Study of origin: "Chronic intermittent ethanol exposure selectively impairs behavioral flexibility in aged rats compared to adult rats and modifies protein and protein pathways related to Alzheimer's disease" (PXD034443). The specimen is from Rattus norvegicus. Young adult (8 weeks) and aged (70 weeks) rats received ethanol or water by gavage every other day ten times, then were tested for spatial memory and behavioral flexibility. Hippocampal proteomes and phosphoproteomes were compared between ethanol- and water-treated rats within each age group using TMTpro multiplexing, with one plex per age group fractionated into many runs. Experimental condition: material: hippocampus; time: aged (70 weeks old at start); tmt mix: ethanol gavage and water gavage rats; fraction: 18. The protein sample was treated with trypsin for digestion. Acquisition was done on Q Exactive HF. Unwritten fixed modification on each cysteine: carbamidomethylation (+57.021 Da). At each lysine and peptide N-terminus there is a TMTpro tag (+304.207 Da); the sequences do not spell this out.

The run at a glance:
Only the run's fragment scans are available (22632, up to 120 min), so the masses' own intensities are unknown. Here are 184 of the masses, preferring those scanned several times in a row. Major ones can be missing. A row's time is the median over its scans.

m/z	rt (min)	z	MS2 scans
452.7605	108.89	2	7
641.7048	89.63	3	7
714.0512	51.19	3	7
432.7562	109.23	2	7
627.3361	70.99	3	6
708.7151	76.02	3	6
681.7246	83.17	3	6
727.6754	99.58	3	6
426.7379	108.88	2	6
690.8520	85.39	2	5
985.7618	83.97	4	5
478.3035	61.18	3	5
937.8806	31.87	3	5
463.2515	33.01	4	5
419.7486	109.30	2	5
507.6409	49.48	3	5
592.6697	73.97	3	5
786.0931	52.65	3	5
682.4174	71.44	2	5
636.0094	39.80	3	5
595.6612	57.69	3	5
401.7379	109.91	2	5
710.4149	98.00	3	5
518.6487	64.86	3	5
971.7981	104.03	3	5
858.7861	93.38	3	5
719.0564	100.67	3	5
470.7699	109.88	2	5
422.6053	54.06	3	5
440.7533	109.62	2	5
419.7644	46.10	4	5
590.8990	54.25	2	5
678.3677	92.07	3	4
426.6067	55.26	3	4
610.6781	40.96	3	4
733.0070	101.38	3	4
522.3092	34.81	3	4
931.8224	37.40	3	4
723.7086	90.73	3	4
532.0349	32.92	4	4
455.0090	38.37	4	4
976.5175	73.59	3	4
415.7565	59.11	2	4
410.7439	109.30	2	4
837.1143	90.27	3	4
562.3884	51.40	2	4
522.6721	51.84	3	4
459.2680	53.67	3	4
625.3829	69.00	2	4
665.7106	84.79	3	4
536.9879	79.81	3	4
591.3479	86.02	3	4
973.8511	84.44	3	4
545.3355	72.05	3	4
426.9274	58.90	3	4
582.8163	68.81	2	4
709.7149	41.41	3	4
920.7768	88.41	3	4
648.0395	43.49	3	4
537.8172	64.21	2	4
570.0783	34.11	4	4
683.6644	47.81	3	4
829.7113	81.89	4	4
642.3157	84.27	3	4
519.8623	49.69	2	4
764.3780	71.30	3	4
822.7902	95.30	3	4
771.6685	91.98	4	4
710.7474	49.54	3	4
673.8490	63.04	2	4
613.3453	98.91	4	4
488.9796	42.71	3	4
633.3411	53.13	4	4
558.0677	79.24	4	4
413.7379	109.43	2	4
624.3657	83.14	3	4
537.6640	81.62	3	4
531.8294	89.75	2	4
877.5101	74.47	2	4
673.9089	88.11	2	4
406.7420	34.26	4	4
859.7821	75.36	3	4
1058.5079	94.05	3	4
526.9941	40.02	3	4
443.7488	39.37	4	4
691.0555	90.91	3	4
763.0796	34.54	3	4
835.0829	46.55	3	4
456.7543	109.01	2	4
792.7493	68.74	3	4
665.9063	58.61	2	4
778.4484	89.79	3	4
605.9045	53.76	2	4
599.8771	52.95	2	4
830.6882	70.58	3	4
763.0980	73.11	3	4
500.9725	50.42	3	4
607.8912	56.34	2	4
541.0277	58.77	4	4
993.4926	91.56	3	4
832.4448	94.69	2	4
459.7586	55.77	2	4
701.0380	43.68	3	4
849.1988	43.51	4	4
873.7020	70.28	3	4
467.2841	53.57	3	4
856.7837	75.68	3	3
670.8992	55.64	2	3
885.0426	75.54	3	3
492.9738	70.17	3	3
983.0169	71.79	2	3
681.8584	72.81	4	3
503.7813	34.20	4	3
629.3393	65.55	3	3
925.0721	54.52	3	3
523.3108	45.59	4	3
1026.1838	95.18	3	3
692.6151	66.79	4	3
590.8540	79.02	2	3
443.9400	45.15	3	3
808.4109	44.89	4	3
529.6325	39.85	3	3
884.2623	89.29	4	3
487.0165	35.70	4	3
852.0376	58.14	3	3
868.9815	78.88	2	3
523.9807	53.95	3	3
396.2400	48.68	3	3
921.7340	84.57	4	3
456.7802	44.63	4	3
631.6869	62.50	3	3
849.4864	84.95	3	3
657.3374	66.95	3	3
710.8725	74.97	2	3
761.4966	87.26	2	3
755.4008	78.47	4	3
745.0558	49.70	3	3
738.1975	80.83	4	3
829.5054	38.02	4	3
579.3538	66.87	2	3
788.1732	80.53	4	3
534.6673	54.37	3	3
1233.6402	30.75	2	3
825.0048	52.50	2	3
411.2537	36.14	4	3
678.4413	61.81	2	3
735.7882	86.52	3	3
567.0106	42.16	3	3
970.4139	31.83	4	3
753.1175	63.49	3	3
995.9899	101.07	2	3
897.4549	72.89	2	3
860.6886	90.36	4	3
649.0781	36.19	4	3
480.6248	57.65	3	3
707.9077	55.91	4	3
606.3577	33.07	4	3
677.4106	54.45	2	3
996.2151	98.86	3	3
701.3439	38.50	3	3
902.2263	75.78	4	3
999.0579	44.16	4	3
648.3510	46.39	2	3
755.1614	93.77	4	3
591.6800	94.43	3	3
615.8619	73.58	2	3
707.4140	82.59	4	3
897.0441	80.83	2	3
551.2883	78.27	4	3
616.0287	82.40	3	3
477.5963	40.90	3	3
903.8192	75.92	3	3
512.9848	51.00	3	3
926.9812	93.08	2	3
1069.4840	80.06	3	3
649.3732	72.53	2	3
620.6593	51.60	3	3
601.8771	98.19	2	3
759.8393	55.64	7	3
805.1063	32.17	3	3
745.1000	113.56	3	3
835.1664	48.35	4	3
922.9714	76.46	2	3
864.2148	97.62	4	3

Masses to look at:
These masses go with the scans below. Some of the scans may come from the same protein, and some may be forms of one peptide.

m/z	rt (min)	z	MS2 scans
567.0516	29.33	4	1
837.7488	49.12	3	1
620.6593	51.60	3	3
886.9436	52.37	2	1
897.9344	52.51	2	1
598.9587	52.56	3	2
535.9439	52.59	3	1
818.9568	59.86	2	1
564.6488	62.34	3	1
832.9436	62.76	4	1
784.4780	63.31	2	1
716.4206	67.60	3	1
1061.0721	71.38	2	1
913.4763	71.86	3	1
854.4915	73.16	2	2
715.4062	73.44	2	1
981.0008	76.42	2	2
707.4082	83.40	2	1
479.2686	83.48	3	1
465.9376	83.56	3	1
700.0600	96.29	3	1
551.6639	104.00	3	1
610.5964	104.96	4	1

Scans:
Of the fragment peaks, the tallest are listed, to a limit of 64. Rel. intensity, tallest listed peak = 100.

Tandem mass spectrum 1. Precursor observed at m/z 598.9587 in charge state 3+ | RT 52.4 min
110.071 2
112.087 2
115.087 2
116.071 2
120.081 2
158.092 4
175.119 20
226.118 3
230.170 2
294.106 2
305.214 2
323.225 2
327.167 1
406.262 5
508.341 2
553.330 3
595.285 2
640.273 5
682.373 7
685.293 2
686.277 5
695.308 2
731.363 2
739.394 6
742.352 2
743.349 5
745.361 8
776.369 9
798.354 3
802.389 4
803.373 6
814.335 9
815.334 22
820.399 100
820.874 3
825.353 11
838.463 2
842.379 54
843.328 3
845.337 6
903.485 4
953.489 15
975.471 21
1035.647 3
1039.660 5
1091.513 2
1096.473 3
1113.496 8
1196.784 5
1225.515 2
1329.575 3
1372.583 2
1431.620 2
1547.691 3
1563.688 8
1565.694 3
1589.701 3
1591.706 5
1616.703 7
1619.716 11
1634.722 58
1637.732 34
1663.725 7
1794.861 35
Rank 1: TFEGVDPQTTSMR and a sodium ion in place of a proton (+21.982 Da), position not fixed by the fragments
Confidence: probable
Ion assignments:
y1	175.119
y5	595.285
y7	820.399
y10	1113.496
y12^2	695.308
b1	406.262
b2	553.330
b3	682.373
b4	739.394
b5	838.463
b6	975.471
y1-17	158.092
y7-18	802.389
y7-17	803.373
y10-17	1096.473
y11-17	1225.515
y12-17	1372.583
precursor	1794.861
int GVD[+21.9819]	294.106
int PQT	327.167
imm(R-17)	112.087
imm(F)	120.081
whole tag	305.214

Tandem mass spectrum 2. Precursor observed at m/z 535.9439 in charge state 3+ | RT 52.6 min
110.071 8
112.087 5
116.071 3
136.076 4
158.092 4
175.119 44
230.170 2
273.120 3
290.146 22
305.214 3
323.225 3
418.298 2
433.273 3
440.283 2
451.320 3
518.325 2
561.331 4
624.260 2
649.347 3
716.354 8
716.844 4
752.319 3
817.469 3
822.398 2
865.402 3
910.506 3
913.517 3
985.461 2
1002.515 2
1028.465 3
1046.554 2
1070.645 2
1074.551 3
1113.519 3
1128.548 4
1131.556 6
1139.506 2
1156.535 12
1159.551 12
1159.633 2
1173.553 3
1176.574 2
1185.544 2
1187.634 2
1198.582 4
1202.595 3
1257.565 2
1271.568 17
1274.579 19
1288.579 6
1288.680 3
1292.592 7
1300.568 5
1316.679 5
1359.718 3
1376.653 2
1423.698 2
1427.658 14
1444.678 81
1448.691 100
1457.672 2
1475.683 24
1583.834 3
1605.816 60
Rank 1: no reliable match

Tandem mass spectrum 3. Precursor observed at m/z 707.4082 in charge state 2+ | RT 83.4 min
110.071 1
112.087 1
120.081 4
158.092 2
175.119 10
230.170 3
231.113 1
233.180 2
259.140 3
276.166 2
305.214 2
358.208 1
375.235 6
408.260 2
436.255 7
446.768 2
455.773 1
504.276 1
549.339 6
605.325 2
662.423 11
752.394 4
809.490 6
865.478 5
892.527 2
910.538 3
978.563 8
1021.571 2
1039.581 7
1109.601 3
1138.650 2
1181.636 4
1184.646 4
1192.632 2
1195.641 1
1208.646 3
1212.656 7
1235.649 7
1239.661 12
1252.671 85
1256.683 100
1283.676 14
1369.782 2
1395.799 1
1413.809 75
Rank 1: MLLFTEVTR
Confidence: secure
Ion assignments:
y1	175.119
y2	276.166
y3	375.235
y4	504.276
y5	605.325
y6	752.394
y7	865.478
y8	978.563
b1	436.255
b2	549.339
b3	662.423
b4	809.490
b5	910.538
b6	1039.581
b7	1138.650
y1-17	158.092
y2-17	259.140
y3-17	358.208
b5-18	892.527
b6-18	1021.571
a1	408.260
precursor	1413.809
imm(R-17)	112.087
imm(F)	120.081
whole tag	305.214

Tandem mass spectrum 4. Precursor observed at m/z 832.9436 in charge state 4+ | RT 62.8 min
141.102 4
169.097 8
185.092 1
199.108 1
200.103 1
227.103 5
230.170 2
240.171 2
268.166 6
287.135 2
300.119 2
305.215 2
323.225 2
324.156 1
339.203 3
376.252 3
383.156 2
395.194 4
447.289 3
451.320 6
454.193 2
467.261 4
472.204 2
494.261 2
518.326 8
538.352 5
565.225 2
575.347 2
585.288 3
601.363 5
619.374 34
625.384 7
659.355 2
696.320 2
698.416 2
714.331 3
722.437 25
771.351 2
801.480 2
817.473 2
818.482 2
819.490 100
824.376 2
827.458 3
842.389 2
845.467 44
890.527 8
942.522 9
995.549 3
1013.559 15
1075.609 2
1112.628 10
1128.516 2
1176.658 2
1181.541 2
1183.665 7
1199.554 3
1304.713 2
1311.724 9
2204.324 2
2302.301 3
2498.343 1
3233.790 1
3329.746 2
Rank 1: AAATPEPAVAQPDSTALEGATGQAPPSSK
Confidence: secure
Ion assignments:
y1	451.320
y2	538.352
y3	625.384
y4	722.437
y5	819.490
y6	890.527
y8	1075.609
y9	1176.658
y11	1304.713
b1	376.252
b2	447.289
b3	518.326
b4	619.374
b6	845.467
b7	942.522
b8	1013.559
b9	1112.628
b10	1183.665
b11	1311.724
y5-18	801.480
b4-18	601.363
b5-18	698.416
b6-18	827.458
b8-18	995.549
a6	817.473
int PA-28	141.102
int PA	169.097
int PS	185.092
int TP	199.108
int AQ	200.103
int PE	227.103
int PAV	268.166
int TGQ	287.135
int PDS	300.119
int PEP	324.156
int PAVA	339.203
int PEPA	395.194
int PAVAQ	467.261
int PDSTA	472.204
int PEPAV	494.261
int PDSTAL	585.288
whole tag	305.215

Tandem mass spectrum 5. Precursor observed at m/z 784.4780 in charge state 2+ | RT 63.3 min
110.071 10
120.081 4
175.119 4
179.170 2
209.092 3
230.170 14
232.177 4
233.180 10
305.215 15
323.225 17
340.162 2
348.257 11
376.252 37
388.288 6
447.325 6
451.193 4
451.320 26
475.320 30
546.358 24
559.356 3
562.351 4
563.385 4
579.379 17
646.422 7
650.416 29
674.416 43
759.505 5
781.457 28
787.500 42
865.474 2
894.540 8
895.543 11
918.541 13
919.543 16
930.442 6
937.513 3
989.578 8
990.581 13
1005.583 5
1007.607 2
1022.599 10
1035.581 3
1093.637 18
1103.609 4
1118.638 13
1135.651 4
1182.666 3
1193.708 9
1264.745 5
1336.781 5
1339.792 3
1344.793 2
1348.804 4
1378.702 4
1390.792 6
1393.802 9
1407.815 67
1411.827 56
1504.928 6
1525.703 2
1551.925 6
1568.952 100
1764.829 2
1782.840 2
Rank 1: AVAQLMAQK
Confidence: secure
Ion assignments:
y1	451.320
y2	579.379
y3	650.416
y4	781.457
y5	894.540
y6	1022.599
y7	1093.637
b1	376.252
b2	475.320
b3	546.358
b4	674.416
b5	787.500
b6	918.541
b7	989.578
y2-17	562.351
a1	348.257
a2	447.325
a4	646.422
a5	759.505
whole tag	305.215

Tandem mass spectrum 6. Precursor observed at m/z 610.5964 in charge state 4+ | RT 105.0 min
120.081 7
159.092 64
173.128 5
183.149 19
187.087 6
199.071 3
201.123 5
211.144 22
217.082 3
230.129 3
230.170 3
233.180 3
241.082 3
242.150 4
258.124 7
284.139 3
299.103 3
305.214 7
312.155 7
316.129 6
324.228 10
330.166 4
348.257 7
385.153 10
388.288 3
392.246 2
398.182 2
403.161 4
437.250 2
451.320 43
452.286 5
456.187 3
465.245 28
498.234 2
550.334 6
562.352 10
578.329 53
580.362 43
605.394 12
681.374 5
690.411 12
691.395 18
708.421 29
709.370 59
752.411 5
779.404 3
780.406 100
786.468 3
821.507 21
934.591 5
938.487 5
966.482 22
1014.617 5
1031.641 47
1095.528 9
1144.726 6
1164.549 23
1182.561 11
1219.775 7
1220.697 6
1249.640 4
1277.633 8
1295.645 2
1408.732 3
Rank 1: CLMAWESIIPLLQEK
Confidence: secure
Ion assignments:
y1	451.320
y2	580.362
y3	708.421
y4	821.507
y5	934.591
y6	1031.641
y7	1144.726
b1	465.245
b2	578.329
b3	709.370
b4	780.406
b5	966.482
b6	1095.528
b7	1182.561
b8	1295.645
b9	1408.732
y2-18	562.352
y3-18	690.411
y3-17	691.395
y6-17	1014.617
b7-18	1164.549
b8-18	1277.633
a1	437.250
a2	550.334
a3	681.374
a4	752.411
a5	938.487
int SI-28	173.128
int IP-28	183.149
int ES-18	199.071
int SI	201.123
int IP	211.144
int ES	217.082
int AW-28	230.129
int LQ	242.150
int AW	258.124
int ESI-18	312.155
int WE	316.129
int IIP	324.228
int ESI	330.166
int WES-18	385.153
int WES	403.161
int PLLQ	452.286
imm(W)	159.092
whole tag	305.214

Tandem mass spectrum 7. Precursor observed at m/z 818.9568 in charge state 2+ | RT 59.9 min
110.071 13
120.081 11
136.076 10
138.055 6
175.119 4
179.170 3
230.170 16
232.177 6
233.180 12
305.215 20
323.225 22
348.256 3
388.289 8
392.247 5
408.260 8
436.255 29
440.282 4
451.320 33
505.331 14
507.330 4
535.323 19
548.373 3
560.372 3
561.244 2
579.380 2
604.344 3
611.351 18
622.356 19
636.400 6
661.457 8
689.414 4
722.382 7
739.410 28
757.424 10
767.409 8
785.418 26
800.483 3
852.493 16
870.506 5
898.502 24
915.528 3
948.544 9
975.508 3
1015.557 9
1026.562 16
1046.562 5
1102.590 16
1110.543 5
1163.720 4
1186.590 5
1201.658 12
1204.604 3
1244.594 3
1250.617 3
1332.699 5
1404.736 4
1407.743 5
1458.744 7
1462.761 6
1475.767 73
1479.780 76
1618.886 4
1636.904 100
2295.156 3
Rank 1: MVSYIQCK
Confidence: secure
Ion assignments:
y1	451.320
y2	611.351
y3	739.410
y4	852.493
y5	1015.557
y6	1102.590
y7	1201.658
b1	436.255
b2	535.323
b3	622.356
b4	785.418
b5	898.502
b6	1026.562
b7	1186.590
y3-17	722.382
b3-18	604.344
b4-18	767.409
a1	408.260
a2	507.330
a4	757.424
a5	870.506
precursor	1636.904
imm(Y)	136.076
whole tag	305.215

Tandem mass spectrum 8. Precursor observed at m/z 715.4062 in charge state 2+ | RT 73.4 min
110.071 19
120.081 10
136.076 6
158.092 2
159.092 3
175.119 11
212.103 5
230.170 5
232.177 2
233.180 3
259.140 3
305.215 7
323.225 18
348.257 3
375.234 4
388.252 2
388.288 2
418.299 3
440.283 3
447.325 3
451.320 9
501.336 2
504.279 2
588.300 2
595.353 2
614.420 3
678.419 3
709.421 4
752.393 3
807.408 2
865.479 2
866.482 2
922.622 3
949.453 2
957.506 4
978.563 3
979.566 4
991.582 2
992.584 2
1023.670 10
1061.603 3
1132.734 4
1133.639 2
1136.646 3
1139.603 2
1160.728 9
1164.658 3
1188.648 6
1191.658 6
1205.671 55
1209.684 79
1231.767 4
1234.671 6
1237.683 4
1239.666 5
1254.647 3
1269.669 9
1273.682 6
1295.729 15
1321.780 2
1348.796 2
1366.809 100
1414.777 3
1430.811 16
Compared with scan 3, the neutral mass is about 16.00 Da heavier. The peaks in common include scan 3's y1, y3, y4, y6, y7 and y8. Moved by the same mass: that scan's b3 to 678.419.
Rank 1: M[+15.9949]LLFTEVTR
Confidence: probable
Ion assignments:
y1	175.119
y3	375.234
y4	504.279
y6	752.393
y7	865.479
y8	978.563
b3	678.419
y1-17	158.092
y2-17	259.140
y5-17	588.300
b2-64	501.336
b3-64	614.420
b6-64	991.582
b8-18	1237.683
imm(F)	120.081
whole tag	305.215
b6-64+i	992.584

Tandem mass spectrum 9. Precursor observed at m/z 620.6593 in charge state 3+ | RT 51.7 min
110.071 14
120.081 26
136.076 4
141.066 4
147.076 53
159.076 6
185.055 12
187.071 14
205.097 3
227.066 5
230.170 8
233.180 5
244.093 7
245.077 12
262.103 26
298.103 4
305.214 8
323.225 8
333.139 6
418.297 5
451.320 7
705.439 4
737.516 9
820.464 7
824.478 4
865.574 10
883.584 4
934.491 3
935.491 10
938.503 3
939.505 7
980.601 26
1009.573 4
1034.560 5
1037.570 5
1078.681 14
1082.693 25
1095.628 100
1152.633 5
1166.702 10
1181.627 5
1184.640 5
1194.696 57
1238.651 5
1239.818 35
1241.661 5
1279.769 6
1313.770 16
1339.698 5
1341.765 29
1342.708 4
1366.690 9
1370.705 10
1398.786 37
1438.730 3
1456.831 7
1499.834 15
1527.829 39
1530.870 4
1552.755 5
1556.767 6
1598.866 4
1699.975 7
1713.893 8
Rank 1: KQN[+0.9840]DVFGEADQ
Confidence: secure
Ion assignments:
y1	147.076
y2	262.103
y3	333.139
b1	737.516
b2	865.574
b3	980.601
b4	1095.628
b5	1194.696
b6	1341.765
b7	1398.786
b8	1527.829
b9	1598.866
b10	1713.893
y2-18	244.093
y2-17	245.077
a5	1166.702
a6	1313.770
a8	1499.834
int GE-28	159.076
int GE	187.071
int FG	205.097
imm(F)	120.081
whole tag	305.214

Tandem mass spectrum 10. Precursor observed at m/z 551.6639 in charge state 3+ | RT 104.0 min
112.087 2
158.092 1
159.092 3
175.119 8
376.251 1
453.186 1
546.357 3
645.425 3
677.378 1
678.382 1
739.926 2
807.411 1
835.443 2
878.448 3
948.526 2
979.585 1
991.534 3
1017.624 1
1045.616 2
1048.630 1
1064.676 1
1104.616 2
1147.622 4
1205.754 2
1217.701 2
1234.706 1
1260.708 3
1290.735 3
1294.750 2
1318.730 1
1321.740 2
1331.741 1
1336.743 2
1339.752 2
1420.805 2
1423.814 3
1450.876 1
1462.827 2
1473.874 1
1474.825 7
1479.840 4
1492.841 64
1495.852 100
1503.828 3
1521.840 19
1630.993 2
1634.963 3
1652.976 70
Rank 1: unassigned

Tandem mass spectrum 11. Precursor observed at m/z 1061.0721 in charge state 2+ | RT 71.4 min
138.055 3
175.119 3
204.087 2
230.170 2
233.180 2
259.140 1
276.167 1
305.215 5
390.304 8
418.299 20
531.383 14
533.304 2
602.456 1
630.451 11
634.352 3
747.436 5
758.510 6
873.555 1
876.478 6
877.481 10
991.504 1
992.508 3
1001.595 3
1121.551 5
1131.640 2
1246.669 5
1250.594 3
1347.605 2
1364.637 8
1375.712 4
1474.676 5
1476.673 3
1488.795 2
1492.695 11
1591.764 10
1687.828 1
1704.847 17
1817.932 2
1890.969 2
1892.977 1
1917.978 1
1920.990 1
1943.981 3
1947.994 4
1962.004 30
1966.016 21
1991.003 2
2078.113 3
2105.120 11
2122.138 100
Rank 1: ILVQNEEDEITGTVTR
Confidence: secure
Ion assignments:
y1	175.119
y2	276.167
y5	533.304
y6	634.352
y7	747.436
y8	876.478
y9	991.504
b1	418.299
b2	531.383
b3	630.451
b4	758.510
b6	1001.595
y2-17	259.140
y13-17	1474.676
a1	390.304
a3	602.456
whole tag	305.215

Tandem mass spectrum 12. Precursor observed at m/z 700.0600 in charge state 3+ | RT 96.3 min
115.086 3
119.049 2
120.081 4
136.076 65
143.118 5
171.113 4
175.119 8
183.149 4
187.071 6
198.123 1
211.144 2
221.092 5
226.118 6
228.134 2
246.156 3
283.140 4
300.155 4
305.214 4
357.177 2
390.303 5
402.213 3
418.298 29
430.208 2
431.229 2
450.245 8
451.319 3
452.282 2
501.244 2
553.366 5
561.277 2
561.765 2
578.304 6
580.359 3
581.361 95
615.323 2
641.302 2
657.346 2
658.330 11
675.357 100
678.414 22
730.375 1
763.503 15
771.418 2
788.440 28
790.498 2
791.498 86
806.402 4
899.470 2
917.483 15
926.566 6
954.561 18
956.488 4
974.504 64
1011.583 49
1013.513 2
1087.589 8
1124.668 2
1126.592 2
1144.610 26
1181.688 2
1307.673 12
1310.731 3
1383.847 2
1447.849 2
Rank 1: LYPLYGLGELPQGFAR
Confidence: secure
Ion assignments:
y1	175.119
y2	246.156
y4	450.245
y5	578.304
y6	675.357
y7	788.440
y8	917.483
y9	974.504
y10	1087.589
y11	1144.610
y12	1307.673
b1	418.298
b2	581.361
b3	678.414
b4	791.498
b5	954.561
b6	1011.583
b7	1124.668
b8	1181.688
b9	1310.731
y5-17	561.277
y6-17	658.330
y7-17	771.418
y8-18	899.470
y9-18	956.488
y11-18	1126.592
a1	390.303
a2	553.366
a4	763.503
a5	926.566
int GL-28	143.118
int GL	171.113
int PL-28	183.149
int GE	187.071
int PQ-28	198.123
int PL	211.144
int YG	221.092
int PQ	226.118
int GLG	228.134
int PQG	283.140
int LGE	300.155
int GLGE	357.177
int PQGF	430.208
int PLYG	431.229
int PQGFA	501.244
imm(F)	120.081
imm(Y)	136.076
whole tag	305.214

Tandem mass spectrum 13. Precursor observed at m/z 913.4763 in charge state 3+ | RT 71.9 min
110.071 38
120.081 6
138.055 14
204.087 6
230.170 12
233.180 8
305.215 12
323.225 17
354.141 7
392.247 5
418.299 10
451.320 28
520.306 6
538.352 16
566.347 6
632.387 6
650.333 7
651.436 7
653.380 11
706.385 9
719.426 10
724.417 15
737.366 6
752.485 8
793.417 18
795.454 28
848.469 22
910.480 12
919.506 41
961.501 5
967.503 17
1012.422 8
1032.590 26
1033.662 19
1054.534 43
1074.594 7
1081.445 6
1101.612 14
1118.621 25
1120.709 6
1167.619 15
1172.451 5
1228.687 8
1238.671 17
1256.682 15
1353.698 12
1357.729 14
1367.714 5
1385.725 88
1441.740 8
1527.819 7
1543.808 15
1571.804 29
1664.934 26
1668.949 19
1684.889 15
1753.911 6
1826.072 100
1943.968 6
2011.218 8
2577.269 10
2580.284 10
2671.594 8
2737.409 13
Rank 1: ITAEEAISHEWISGN[+0.9840]AASDK
Confidence: secure
Ion assignments:
y1	451.320
y2	566.347
y3	653.380
y4	724.417
y5	795.454
y6	910.480
y7	967.503
y8	1054.534
y9	1167.619
y10	1353.698
b1	418.299
b4	719.426
b5	848.469
b6	919.506
b7	1032.590
b9	1256.682
b10	1385.725
b11	1571.804
b12	1684.889
b15	1943.968
b8-18	1101.612
b9-18	1238.671
b10-18	1367.714
b13-18	1753.911
a9	1228.687
a10	1357.729
a11	1543.808
int SHE	354.141
imm(H)	110.071
whole tag	305.215

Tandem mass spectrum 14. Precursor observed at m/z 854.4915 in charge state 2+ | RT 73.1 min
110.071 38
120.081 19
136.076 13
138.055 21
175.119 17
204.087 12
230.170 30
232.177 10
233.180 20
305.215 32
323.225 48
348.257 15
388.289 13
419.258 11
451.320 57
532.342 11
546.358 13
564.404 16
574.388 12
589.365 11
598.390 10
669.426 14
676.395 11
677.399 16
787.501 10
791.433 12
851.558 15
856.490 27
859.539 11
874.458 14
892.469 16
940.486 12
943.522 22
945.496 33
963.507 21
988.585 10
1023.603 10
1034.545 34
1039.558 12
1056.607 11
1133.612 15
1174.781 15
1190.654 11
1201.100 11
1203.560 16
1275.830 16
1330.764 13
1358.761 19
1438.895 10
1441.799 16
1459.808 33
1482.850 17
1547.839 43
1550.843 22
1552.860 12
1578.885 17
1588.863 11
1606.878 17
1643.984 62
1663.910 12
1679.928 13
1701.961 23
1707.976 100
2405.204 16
Rank 1: NVAMGYVAFK
Confidence: probable
Ion assignments:
y1	451.320
y2	598.390
y3	669.426
y6	988.585
y8	1190.654
b1	419.258
b3	589.365
b6	940.486
b7	1039.558
precursor	1707.976
imm(F)	120.081
imm(Y)	136.076
whole tag	305.215

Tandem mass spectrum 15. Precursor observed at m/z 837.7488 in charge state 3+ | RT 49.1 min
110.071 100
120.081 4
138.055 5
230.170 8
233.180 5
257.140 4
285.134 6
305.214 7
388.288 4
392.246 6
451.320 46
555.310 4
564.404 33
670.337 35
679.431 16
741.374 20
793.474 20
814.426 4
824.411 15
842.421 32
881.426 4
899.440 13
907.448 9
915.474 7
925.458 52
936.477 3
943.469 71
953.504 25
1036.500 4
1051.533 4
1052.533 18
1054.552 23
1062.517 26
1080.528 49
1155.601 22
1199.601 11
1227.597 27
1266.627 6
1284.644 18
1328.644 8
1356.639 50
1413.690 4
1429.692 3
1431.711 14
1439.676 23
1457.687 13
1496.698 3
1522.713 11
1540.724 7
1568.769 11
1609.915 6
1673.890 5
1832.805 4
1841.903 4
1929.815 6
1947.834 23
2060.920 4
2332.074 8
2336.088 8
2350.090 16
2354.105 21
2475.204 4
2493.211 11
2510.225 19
Rank 1: SYDATTHFETTCNDIK
Confidence: secure
Ion assignments:
y1	451.320
y2	564.404
y3	679.431
y4	793.474
y5	953.504
y6	1054.552
y7	1155.601
y8	1284.644
y9	1431.711
y10	1568.769
y13	1841.903
b1	392.246
b2	555.310
b3	670.337
b4	741.374
b5	842.421
b6	943.469
b7	1080.528
b8	1227.597
b9	1356.639
b10	1457.687
b13	1832.805
b14	1947.834
b15	2060.920
y5-17	936.477
y8-18	1266.627
y9-18	1413.690
b5-18	824.411
b6-18	925.458
b7-18	1062.517
b10-18	1439.676
b11-18	1540.724
b14-18	1929.815
a5	814.426
a6	915.474
a7	1052.533
a8	1199.601
a9	1328.644
a10	1429.692
int HF-28	257.140
int HF	285.134
imm(H)	110.071
imm(F)	120.081
whole tag	305.214

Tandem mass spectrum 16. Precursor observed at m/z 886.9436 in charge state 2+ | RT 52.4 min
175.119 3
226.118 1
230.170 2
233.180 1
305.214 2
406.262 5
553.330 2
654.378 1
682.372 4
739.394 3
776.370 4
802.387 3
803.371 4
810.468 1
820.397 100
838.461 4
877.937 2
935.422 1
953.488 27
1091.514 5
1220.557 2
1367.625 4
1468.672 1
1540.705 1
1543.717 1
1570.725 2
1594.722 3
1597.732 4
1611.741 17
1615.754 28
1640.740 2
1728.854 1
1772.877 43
Against scan 1, the neutral mass is about 21.98 Da lighter. Shared peaks include scan 1's b1, b2, b3, b4, b5, y1 and y7. Shifted by that mass: that scan's b6 to 953.488, y10 to 1091.514.
Rank 1: TFEGVDPQTTSMR
Confidence: secure
Ion assignments:
y1	175.119
y7	820.397
y8	935.422
y10	1091.514
y11	1220.557
y12	1367.625
b1	406.262
b2	553.330
b3	682.372
b4	739.394
b5	838.461
b6	953.488
y7-18	802.387
y7-17	803.371
a3	654.378
a5	810.468
precursor-18^2	877.937
precursor	1772.877
int PQ	226.118
whole tag	305.214

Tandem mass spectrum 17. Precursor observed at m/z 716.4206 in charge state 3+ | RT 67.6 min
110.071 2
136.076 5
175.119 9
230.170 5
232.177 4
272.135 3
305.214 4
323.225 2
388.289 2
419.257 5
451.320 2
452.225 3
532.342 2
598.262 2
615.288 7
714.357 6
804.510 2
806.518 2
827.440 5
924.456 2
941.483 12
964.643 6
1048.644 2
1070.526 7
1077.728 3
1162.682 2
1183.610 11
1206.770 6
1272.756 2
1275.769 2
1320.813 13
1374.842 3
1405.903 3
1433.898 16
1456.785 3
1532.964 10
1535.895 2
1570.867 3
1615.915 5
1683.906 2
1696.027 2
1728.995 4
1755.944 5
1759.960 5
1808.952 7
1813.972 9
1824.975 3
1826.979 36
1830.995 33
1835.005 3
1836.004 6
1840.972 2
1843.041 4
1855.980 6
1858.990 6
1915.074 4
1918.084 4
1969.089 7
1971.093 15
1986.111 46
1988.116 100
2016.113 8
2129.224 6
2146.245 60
Rank 1: NLKLENLVYYNR
Confidence: secure
Ion assignments:
y1	175.119
y3	452.225
y4	615.288
y5	714.357
y6	827.440
y7	941.483
y8	1070.526
y9	1183.610
y10	1615.915
y11	1728.995
b1	419.257
b2	532.342
b3	964.643
b4	1077.728
b5	1206.770
b6	1320.813
b7	1433.898
b8	1532.964
b9	1696.027
y2-17	272.135
y4-17	598.262
y7-17	924.456
a7	1405.903
imm(Y)	136.076
whole tag	305.214

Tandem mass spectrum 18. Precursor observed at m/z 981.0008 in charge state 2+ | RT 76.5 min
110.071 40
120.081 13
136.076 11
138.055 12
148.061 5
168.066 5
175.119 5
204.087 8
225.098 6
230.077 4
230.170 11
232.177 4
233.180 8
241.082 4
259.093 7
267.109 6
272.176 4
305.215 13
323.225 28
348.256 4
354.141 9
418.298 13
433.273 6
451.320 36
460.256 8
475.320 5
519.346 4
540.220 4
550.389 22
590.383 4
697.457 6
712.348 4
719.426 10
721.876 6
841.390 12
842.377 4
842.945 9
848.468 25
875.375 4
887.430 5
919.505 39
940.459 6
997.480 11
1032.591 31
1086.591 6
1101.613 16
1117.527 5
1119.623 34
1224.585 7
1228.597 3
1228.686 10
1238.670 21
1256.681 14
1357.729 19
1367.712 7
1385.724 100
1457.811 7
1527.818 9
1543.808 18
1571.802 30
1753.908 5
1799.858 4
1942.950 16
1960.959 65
Against scan 13, this peptide measures about 777.42 Da lighter. The peaks in common include scan 13's b1, b4, b5, b6, b7, b9, b10 and b11.
Rank 1: ITAEEAISHEWISGN
Confidence: secure
Ion assignments:
y7	842.377
b1	418.298
b2	519.346
b3	590.383
b4	719.426
b5	848.468
b6	919.505
b7	1032.591
b8	1119.623
b9	1256.681
b10	1385.724
b11	1571.802
b12^2	842.945
b8-18	1101.613
b9-18	1238.670
b10-18	1367.712
b13-18	1753.908
a9	1228.686
a10	1357.729
a11	1543.808
int SH	225.098
int EE-18	241.082
int EE	259.093
int HE	267.109
int SHE	354.141
int SHEW	540.220
imm(H)	110.071
whole tag	305.215

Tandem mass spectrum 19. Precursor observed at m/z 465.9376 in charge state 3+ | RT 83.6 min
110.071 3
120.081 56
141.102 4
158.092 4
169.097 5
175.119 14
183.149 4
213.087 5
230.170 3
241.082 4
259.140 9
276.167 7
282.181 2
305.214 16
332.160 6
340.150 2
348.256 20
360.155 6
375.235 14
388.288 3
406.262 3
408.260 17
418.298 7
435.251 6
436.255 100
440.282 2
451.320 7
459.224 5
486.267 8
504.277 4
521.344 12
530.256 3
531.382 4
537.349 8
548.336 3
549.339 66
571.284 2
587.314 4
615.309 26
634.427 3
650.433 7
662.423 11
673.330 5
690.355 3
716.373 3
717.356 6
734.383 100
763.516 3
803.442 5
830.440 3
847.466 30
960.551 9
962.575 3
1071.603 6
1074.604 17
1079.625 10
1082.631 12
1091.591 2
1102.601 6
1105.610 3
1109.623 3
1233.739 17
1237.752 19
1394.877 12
Relative to scan 3, the neutral mass is about 18.01 Da lighter. Shared peaks include that scan's b1, b2, b3, y1, y2, y3 and y4. Shifted by that mass: that scan's y5 to 587.314, y6 to 734.383, y7 to 847.466, y8 to 960.551.
Rank 1: MLLFT[-18.0106]EVTR
Confidence: probable
Also possible: MLLFTE[-18.0106]VTR - outside chance
Ion assignments (top candidate):
y1	175.119
y2	276.167
y3	375.235
y4	504.277
y5	587.314
y6	734.383
y7	847.466
y8	960.551
b1	436.255
b2	549.339
b3	662.423
y1-17	158.092
y2-17	259.140
y4-18	486.267
y6-18	716.373
y6-17	717.356
y7-17	830.440
a1	408.260
a2	521.344
a3	634.427
int T[-18.0106]E	213.087
int FT[-18.0106]E	360.155
int FT[-18.0106]EV	459.224
imm(F)	120.081
whole tag	305.214

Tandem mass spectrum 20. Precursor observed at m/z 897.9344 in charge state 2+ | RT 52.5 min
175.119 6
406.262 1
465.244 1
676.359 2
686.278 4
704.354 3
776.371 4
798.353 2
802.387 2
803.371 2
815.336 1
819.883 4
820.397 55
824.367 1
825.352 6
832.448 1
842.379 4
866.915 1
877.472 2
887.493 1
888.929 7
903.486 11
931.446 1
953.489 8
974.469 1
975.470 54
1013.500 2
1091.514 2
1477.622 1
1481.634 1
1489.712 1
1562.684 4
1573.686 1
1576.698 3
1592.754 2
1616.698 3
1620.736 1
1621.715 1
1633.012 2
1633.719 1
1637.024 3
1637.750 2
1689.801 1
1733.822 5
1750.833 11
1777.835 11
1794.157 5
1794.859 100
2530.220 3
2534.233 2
Rank 1: TFEGVDPQTTSMR, carrying a sodium ion in place of a proton (+21.982 Da) at an undetermined site
Confidence: uncertain
Ion assignments:
y1	175.119
y7	820.397
y10	1091.514
b1	406.262
b3	704.354
b6	975.470
b11	1489.712
b12	1620.736
y7-18	802.387
y7-17	803.371
a3	676.359
a12	1592.754
precursor-18^2	888.929
precursor	1794.859

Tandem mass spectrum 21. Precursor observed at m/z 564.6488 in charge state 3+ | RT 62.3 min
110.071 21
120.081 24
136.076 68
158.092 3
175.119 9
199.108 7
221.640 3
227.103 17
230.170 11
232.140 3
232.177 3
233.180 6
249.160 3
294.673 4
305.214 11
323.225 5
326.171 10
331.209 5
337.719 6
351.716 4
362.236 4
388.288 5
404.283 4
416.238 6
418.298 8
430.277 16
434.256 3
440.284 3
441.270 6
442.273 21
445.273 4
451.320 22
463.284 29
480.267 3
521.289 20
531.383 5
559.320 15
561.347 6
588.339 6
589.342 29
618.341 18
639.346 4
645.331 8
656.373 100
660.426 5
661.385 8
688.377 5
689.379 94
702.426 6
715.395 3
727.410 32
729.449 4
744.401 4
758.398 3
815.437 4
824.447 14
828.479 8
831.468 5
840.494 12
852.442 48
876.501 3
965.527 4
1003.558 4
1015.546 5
Rank 1: GTPEYLAPEVVGR
Confidence: secure
Ion assignments:
y1	175.119
y2	232.140
y3	331.209
y4	430.277
y5	559.320
y6	656.373
y7	727.410
y8	840.494
y9	1003.558
b1	362.236
b2	463.284
b4	689.379
b5	852.442
b6	965.527
y1-17	158.092
y6-17	639.346
b2-18	445.273
a4	661.385
a5	824.447
int TP	199.108
int PE	227.103
int PEV	326.171
imm(Y)	136.076
whole tag	305.214

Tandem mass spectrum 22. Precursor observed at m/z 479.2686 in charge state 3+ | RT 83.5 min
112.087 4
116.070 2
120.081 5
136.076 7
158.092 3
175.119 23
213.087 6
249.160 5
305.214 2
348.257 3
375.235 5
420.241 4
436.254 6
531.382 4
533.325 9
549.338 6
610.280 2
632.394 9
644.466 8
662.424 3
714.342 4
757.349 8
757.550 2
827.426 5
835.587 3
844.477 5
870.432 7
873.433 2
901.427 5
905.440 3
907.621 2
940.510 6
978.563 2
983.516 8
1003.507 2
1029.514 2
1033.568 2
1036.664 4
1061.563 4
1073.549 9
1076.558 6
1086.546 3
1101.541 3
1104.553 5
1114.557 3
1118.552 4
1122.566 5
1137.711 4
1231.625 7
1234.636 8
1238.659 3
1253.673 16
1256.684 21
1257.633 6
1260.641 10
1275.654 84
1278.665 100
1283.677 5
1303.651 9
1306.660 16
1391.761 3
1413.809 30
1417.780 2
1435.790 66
Rank 1: MLLFTEVTR plus a sodium ion in place of a proton (+21.982 Da), site not determined
Confidence: uncertain
Ion assignments:
y1	175.119
y3	375.235
b1	436.254
b2	549.338
b3	662.424
b6	1061.563
y1-17	158.092
y5-17	610.280
y6-17	757.349
y7-17	870.432
y8-17	983.516
a6	1033.568
precursor	1435.790
imm(R-17)	112.087
imm(F)	120.081
whole tag	305.214

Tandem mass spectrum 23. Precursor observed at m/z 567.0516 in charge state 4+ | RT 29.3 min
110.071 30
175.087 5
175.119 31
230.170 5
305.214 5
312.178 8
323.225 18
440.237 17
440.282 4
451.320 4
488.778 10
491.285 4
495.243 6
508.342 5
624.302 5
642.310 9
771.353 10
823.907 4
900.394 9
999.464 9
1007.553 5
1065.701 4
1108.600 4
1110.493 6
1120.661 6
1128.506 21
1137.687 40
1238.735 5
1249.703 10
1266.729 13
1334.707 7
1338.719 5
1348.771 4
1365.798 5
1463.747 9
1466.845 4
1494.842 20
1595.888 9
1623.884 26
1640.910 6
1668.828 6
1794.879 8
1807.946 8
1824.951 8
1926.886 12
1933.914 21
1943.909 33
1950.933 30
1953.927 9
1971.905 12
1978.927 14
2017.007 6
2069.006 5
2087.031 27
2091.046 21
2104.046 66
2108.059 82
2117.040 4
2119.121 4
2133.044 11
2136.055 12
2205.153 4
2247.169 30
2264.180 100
Rank 1: RKEDEVEEW[+15.9949]QHR
Confidence: probable
Ion assignments:
y1	175.119
y2	312.178
y3	440.237
y4	642.310
y5	771.353
y6	900.394
y7	999.464
y8	1128.506
b4	1137.687
b5	1266.729
b6	1365.798
b7	1494.842
b8	1623.884
y4-18	624.302
y8-18	1110.493
b4-17	1120.661
b5-17	1249.703
b6-17	1348.771
b9-18	1807.946
a5	1238.735
a7	1466.845
a8	1595.888
imm(H)	110.071
whole tag	305.214

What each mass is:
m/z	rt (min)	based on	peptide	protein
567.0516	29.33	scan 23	RKEDEVEEW[+15.9949]QHR	Ezr
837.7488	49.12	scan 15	SYDATTHFETTCNDIK	Gdi1
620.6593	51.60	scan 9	KQN[+0.9840]DVFGEADQ	Gdi1
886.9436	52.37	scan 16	TFEGVDPQTTSMR	Gdi1
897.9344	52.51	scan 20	TFEGVDPQTTSMR plus a sodium ion in place of a proton (+21.982 Da), site not determined (only a guess)	Gdi1, if the peptide is right
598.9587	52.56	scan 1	TFEGVDPQTTSMR and a sodium ion in place of a proton (+21.982 Da), position not fixed by the fragments	Gdi1
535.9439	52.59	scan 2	no label	-
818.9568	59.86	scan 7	MVSYIQCK	Usp7
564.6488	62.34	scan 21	GTPEYLAPEVVGR	Camkv
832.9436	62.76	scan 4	AAATPEPAVAQPDSTALEGATGQAPPSSK	Camkv
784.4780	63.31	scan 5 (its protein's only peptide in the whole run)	AVAQLMAQK	Cbr4 (rests on one peptide)
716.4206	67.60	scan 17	NLKLENLVYYNR	Camkv
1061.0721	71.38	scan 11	ILVQNEEDEITGTVTR	Dock10
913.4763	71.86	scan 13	ITAEEAISHEWISGN[+0.9840]AASDK	Camkv
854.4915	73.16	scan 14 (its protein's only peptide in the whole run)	NVAMGYVAFK	Amt (rests on one peptide)
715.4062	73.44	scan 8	M[+15.9949]LLFTEVTR	Gdi2
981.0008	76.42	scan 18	ITAEEAISHEWISGN	Camkv
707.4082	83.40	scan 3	MLLFTEVTR	Gdi2
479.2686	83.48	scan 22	MLLFTEVTR and a sodium ion in place of a proton (+21.982 Da), position not fixed by the fragments (only a guess)	Gdi2, if the peptide is right
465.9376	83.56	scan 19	MLLFT[-18.0106]EVTR (site uncertain)	Gdi2
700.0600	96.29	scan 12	LYPLYGLGELPQGFAR	Gdi1 (or a close relative)
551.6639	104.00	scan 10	no label	-
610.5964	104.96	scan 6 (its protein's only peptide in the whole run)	CLMAWESIIPLLQEK	Snx30 (rests on one peptide)

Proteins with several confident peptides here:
- Scans 1, 9, 12, 15 and 16: 4 peptides of Rab GDP dissociation inhibitor alpha (Gdi1, P50398). These scans cover residues 157-169, 225-240, 403-418 and 437-447 of its 447 residues. 1 of the peptides could also come from a close relative. Scan 20 may belong here too.
- Scans 4, 13, 17, 18 and 21: 5 peptides of CaM kinase-like vesicle-associated protein (Camkv, Q63092). These scans cover residues 145-156, 182-194, 275-294 and 459-487 of its 504 residues.